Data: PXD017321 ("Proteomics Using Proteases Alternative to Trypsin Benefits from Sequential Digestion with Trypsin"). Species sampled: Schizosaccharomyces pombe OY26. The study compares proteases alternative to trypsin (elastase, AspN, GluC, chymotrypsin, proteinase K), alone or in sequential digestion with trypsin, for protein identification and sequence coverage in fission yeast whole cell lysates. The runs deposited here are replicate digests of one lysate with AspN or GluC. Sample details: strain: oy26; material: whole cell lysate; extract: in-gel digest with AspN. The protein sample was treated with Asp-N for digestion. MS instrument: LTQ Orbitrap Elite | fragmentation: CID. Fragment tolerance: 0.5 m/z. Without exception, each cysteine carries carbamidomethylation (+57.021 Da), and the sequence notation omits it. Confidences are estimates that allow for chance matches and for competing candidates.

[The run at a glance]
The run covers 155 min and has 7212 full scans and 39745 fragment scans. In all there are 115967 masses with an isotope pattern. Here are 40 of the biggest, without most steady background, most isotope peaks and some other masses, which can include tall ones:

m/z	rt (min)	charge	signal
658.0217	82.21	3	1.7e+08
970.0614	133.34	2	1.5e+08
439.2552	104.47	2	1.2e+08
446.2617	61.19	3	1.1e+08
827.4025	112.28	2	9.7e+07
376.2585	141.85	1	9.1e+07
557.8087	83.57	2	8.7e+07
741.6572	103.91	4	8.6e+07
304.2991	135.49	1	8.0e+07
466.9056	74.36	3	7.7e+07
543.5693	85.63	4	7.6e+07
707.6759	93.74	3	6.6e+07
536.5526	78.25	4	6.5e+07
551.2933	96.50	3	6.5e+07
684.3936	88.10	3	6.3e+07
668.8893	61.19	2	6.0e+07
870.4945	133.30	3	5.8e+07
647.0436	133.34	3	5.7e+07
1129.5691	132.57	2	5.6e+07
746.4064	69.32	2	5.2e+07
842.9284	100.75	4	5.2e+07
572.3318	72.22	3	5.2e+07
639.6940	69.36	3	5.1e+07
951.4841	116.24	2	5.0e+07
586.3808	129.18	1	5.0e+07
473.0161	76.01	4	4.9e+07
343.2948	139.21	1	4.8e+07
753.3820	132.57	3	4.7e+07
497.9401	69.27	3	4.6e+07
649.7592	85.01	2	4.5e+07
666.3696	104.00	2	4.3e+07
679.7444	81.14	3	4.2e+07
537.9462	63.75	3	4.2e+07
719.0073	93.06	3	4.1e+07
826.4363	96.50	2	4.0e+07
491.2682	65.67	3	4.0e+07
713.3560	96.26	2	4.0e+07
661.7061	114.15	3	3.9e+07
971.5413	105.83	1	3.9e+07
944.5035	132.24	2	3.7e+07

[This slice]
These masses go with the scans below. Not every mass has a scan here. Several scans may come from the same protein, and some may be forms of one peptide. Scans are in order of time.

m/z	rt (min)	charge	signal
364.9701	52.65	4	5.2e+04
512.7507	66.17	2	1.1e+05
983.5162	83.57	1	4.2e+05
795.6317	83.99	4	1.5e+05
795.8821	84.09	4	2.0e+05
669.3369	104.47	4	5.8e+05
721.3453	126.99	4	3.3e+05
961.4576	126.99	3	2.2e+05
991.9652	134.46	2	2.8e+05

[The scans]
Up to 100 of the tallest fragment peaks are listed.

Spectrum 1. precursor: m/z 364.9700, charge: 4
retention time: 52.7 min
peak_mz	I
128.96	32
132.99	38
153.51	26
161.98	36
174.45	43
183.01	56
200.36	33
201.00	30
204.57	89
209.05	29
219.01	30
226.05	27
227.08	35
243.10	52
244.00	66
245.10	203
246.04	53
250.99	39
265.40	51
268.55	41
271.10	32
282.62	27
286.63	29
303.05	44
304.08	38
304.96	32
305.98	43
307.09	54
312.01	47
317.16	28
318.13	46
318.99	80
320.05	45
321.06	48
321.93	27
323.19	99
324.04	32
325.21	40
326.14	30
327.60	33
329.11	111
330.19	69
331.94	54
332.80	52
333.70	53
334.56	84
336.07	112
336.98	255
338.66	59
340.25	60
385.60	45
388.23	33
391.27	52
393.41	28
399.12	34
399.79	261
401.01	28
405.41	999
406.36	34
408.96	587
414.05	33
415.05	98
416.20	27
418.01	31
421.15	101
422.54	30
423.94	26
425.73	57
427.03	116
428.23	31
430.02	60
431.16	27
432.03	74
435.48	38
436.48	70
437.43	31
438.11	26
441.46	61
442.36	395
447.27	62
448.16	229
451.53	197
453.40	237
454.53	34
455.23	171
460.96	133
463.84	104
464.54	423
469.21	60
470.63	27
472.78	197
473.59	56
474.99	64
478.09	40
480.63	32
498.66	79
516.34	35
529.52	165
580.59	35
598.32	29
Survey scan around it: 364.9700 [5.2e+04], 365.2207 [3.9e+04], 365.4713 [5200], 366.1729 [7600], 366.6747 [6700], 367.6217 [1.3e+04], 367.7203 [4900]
Suggested sequence: DQRLQSRIIKTV 0.95
Protein: Eukaryotic peptide chain release factor subunit 1 (sup45, P79063)
Ion assignments:
408.96,y7++
472.78,y8++
529.52,y9++
405.41,y10+++
448.16,y11+++

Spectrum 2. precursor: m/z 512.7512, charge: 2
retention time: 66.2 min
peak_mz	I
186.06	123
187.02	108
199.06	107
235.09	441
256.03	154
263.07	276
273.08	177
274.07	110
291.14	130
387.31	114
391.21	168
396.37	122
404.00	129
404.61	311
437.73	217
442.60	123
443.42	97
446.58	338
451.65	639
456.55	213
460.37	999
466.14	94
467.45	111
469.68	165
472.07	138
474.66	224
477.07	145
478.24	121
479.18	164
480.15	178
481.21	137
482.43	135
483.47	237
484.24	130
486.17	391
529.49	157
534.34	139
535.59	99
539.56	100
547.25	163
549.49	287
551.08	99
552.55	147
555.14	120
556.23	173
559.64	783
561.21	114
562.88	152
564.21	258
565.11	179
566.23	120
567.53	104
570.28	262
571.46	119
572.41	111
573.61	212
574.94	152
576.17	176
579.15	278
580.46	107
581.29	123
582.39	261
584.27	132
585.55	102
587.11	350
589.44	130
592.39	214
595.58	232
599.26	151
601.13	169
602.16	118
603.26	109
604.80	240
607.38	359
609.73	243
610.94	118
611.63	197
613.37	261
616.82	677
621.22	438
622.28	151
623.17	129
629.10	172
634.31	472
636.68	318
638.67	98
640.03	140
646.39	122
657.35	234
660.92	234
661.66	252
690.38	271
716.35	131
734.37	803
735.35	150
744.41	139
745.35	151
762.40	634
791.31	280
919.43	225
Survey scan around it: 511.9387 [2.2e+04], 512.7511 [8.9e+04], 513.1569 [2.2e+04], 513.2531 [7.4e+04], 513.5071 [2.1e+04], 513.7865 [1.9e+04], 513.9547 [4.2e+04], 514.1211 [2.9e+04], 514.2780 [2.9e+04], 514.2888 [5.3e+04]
Suggested sequence: DFKTELGQS 0.99
Protein: Eukaryotic peptide chain release factor subunit 1 (sup45, P79063)
Ion assignments:
291.14,y3
634.31,y6
762.40,y7
263.07,b2
391.21,b3
621.22,b5
734.37,b6
791.31,b7
919.43,b8
460.37,b8++
273.08,y3-H2O
744.41,y7-H2O
716.35,b6-H2O
235.09,a2
622.28,b5 13C
735.35,b6 13C

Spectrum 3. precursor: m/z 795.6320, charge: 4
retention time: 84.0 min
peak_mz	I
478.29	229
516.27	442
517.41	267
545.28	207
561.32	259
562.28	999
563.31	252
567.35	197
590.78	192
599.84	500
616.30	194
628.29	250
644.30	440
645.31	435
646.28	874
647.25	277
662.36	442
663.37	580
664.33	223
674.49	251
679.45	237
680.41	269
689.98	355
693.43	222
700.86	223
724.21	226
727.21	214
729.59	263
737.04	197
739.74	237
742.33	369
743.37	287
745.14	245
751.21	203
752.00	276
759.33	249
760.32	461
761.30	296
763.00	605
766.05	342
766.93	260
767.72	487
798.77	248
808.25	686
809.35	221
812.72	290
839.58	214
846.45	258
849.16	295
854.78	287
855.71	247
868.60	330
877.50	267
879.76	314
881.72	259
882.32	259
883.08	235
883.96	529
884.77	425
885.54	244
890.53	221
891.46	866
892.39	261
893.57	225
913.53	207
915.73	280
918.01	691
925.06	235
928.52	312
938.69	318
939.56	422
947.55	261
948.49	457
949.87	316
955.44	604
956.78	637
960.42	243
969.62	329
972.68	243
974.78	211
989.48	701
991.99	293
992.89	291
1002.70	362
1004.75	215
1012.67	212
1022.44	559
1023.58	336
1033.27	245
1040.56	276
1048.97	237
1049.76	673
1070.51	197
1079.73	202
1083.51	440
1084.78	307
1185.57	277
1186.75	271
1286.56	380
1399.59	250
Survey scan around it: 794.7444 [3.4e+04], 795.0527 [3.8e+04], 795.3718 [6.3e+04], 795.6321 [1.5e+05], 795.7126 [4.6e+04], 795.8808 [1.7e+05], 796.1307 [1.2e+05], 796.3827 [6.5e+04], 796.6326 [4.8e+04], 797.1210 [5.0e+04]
Suggested sequence: DMIRYEFKNSEGNPVITYMTKEQEEK 0.99
Protein: Eukaryotic peptide chain release factor subunit 1 (sup45, P79063)
Ion assignments:
662.36,y5
891.46,y7
1022.44,y8
1185.57,y9
1286.56,y10
1399.59,y11
883.96,y15++
948.49,y16++
991.99,y17++
1048.97,y18++
516.27,b4
955.44,b7
478.29,b7++
1083.51,b8
947.55,b16++
1079.73,b18++
892.39,y7 13C
1023.58,y8 13C

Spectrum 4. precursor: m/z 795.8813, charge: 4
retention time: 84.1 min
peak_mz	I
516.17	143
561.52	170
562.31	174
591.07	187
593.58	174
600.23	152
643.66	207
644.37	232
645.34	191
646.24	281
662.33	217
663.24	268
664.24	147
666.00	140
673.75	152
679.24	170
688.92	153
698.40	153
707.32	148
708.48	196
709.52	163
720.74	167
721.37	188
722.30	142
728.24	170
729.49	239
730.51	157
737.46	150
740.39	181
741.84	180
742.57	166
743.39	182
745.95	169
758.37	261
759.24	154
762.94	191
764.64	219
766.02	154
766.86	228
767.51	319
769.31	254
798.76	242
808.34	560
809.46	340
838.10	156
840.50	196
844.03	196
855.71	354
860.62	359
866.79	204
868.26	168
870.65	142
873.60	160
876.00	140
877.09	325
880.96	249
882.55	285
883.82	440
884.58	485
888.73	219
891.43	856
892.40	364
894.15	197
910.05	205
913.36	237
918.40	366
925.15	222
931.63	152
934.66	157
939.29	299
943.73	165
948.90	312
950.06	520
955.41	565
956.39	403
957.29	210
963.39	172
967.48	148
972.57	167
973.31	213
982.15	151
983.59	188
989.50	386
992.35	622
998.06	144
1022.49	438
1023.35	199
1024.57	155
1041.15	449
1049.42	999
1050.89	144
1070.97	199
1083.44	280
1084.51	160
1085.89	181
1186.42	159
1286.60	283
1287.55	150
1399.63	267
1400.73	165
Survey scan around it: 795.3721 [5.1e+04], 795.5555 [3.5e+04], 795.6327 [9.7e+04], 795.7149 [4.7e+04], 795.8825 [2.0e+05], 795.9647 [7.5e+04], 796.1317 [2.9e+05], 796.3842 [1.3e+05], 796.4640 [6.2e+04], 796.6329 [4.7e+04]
Suggested sequence: DMIRYEFKNSEGNPVITYMTKEQEEK picked at isotope +1 0.85; alternatively DMIRYEFKNSEGNPVITYMTKEQ[Deamidated]EEK 0.05; alternatively DMIRYEFKNSEGN[Deamidated]PVITYMTKEQEEK 0.05
A deamidated peptide is hard to tell from a heavier isotope of the unmodified one.
Protein: Eukaryotic peptide chain release factor subunit 1 (sup45, P79063)
Ion assignments (top candidate):
662.33,y5
891.43,y7
1022.49,y8
1286.60,y10
1399.63,y11
855.71,y14++
883.82,y15++
948.90,y16++
992.35,y17++
1049.42,y18++
679.24,b5
808.34,b6
955.41,b7
1083.44,b8
707.32,b11++
998.06,b17++
516.17,b4 or y4-NH3
809.46,b6 13C
892.40,y7 13C
956.39,b7 13C
1023.35,y8 13C
1084.51,b8 13C
1287.55,y10 13C
1400.73,y11 13C

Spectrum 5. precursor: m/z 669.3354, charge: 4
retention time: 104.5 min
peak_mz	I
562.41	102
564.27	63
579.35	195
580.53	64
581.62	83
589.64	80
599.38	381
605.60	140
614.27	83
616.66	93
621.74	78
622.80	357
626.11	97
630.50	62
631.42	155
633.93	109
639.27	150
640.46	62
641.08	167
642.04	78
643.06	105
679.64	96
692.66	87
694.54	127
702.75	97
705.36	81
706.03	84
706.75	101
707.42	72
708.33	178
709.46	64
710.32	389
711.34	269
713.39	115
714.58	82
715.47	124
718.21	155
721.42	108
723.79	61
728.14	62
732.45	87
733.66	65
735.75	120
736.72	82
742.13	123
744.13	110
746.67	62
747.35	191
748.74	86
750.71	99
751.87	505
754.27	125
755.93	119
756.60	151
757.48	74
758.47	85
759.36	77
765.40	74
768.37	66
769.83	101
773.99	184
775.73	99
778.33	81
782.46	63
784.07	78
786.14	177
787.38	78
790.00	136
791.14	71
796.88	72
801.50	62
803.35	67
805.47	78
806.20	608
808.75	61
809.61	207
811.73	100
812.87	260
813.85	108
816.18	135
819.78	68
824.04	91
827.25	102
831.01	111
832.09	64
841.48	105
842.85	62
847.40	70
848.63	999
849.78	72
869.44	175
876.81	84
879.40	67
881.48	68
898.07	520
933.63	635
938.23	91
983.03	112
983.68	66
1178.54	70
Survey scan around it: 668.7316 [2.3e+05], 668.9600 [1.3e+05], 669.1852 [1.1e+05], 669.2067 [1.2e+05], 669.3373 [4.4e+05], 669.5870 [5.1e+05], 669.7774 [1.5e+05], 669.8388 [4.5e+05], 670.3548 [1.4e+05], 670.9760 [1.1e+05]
Suggested sequence: DRSQEGMQFVKGFGGIGAVMRYQL 0.99
Protein: Eukaryotic peptide chain release factor subunit 1 (sup45, P79063)
Ion assignments:
579.35,y4
710.32,y5
809.61,y6
1178.54,b10
755.93,b13++
812.87,b15++
869.44,b16++
898.07,b17++
933.63,b18++
622.80,b18+++
983.03,b19++
751.87,b21+++
806.20,b22+++
848.63,b23+++
599.38,b17+++ or b5-NH3
580.53,y4 13C

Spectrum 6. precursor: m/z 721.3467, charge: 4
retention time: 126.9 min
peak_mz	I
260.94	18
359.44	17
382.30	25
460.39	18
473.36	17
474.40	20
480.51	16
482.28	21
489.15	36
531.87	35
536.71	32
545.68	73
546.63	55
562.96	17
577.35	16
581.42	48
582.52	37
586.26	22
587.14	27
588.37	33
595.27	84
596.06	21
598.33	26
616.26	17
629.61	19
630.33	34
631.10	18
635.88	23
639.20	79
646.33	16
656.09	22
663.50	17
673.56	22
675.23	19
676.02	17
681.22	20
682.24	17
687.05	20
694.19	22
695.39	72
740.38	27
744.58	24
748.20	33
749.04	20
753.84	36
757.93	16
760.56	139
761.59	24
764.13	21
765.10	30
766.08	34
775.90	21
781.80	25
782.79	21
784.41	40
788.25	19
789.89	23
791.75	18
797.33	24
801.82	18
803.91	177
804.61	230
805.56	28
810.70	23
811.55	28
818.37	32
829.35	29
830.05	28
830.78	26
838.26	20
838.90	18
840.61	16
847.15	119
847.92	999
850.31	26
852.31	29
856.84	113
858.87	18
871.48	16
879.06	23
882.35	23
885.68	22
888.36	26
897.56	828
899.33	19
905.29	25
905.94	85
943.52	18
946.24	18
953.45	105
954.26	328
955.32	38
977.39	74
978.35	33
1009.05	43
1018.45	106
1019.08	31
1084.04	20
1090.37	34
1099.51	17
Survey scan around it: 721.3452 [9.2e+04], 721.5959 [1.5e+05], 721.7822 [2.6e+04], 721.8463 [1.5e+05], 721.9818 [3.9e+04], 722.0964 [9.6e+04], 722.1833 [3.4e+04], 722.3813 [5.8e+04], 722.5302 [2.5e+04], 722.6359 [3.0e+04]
Suggested sequence: DKDTGAEMELVSSMLLSEWLAEHYK 0.99
Protein: Eukaryotic peptide chain release factor subunit 1 (sup45, P79063)
Ion assignments:
803.91,y13++
847.15,y14++
953.45,y16++
1018.45,y17++
588.37,b6
977.39,b9
1090.37,b10
595.27,b11++
804.61,b15++
760.56,y12++ or y6
978.35,b9 13C

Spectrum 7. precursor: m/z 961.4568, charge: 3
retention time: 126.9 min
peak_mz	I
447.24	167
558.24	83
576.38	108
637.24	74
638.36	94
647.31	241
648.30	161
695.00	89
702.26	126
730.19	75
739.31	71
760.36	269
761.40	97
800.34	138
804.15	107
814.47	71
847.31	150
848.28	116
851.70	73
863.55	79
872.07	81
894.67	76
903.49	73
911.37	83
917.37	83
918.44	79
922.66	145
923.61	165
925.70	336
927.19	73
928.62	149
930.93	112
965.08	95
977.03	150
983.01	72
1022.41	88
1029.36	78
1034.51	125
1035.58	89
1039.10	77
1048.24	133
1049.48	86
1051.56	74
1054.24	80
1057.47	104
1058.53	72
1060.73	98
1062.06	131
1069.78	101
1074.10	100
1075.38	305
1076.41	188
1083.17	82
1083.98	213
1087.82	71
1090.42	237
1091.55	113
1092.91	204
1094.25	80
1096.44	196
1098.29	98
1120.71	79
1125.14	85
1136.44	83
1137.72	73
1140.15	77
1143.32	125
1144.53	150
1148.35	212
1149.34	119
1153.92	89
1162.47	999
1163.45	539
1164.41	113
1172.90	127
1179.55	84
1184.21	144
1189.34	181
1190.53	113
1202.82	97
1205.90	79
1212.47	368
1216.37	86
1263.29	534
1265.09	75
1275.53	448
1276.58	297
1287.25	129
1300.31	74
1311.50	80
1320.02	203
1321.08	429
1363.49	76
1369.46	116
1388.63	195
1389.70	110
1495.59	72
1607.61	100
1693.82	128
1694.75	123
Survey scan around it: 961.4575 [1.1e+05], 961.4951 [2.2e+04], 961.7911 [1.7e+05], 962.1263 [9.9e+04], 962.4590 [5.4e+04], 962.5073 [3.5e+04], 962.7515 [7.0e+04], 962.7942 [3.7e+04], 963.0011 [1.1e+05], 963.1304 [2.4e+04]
Suggested sequence: DKDTGAEMELVSSMLLSEWLAEHYK 0.99
Protein: Eukaryotic peptide chain release factor subunit 1 (sup45, P79063)
Ion assignments:
447.24,y3
576.38,y4
647.31,y5
1075.38,y8
1162.47,y9
1275.53,y10
1388.63,y11
695.00,y11++
1693.82,y14
847.31,y14++
1083.98,y18++
1148.35,y19++
1212.47,y21++
1320.02,y23++
1090.42,b10
1189.34,b11
1363.49,b13
1607.61,b15
1062.06,b19++
1153.92,b21++
1287.25,b23++
558.24,y4-H2O
1057.47,y8-H2O
1144.53,y9-H2O
760.36,y6 or y12++
804.15,y13++ or b15++
1058.53,y8-H2O 13C
1076.41,y8 13C
1091.55,b10 13C
1163.45,y9 13C
1190.53,b11 13C
1389.70,y11 13C
1694.75,y14 13C

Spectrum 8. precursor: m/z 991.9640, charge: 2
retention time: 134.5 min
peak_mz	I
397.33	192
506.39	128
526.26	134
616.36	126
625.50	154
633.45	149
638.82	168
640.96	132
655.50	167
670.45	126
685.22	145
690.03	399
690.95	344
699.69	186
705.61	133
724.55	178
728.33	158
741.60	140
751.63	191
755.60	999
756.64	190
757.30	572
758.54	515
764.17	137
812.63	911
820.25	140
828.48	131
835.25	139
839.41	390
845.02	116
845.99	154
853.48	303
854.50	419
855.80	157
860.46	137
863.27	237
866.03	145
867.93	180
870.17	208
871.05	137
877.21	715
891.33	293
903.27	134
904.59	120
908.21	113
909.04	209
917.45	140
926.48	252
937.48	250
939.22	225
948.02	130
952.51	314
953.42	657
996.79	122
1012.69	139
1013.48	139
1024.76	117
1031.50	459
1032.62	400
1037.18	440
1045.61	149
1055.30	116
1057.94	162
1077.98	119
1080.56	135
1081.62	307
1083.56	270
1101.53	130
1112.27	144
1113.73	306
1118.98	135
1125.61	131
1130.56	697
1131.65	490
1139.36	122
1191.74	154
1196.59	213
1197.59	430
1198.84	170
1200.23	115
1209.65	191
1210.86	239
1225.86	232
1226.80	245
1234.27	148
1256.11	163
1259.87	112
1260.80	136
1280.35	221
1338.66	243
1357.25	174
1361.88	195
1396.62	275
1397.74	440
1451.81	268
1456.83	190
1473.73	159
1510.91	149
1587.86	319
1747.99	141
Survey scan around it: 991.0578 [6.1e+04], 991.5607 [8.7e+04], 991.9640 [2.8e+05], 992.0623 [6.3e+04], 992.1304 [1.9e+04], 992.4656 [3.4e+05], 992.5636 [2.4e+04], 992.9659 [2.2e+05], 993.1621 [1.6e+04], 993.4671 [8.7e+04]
Suggested sequence: DTMNALQEGAVETLLCFA 0.90
Protein: Eukaryotic peptide chain release factor subunit 1 (sup45, P79063)
Ion assignments:
397.33,y3
724.55,y6
853.48,y7
952.51,y8
1080.56,y10
1209.65,y11
903.27,b8
1031.50,b10
1130.56,b11
1473.73,b14
757.30,b7-NH3
1013.48,b10-H2O
1131.65,b11 13C

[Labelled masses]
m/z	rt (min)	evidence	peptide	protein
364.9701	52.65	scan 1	DQRLQSRIIKTV	sup45
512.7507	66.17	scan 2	DFKTELGQS	sup45
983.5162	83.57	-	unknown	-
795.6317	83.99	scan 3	DMIRYEFKNSEGNPVITYMTKEQEEK	sup45
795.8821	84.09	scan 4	DMIRYEFKNSEGNPVITYMTKEQEEK picked at isotope +1	sup45
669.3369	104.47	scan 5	DRSQEGMQFVKGFGGIGAVMRYQL	sup45
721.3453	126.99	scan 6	DKDTGAEMELVSSMLLSEWLAEHYK	sup45
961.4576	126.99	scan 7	DKDTGAEMELVSSMLLSEWLAEHYK	sup45
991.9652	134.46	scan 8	DTMNALQEGAVETLLCFA	sup45

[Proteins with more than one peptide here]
- Scans 1, 2, 3, 4, 5, 6, 7 and 8: 6 peptides of Eukaryotic peptide chain release factor subunit 1 (sup45, P79063). These scans cover residues 228-236, 240-251, 304-321, 324-349, 358-382 and 393-416 of its 433 residues.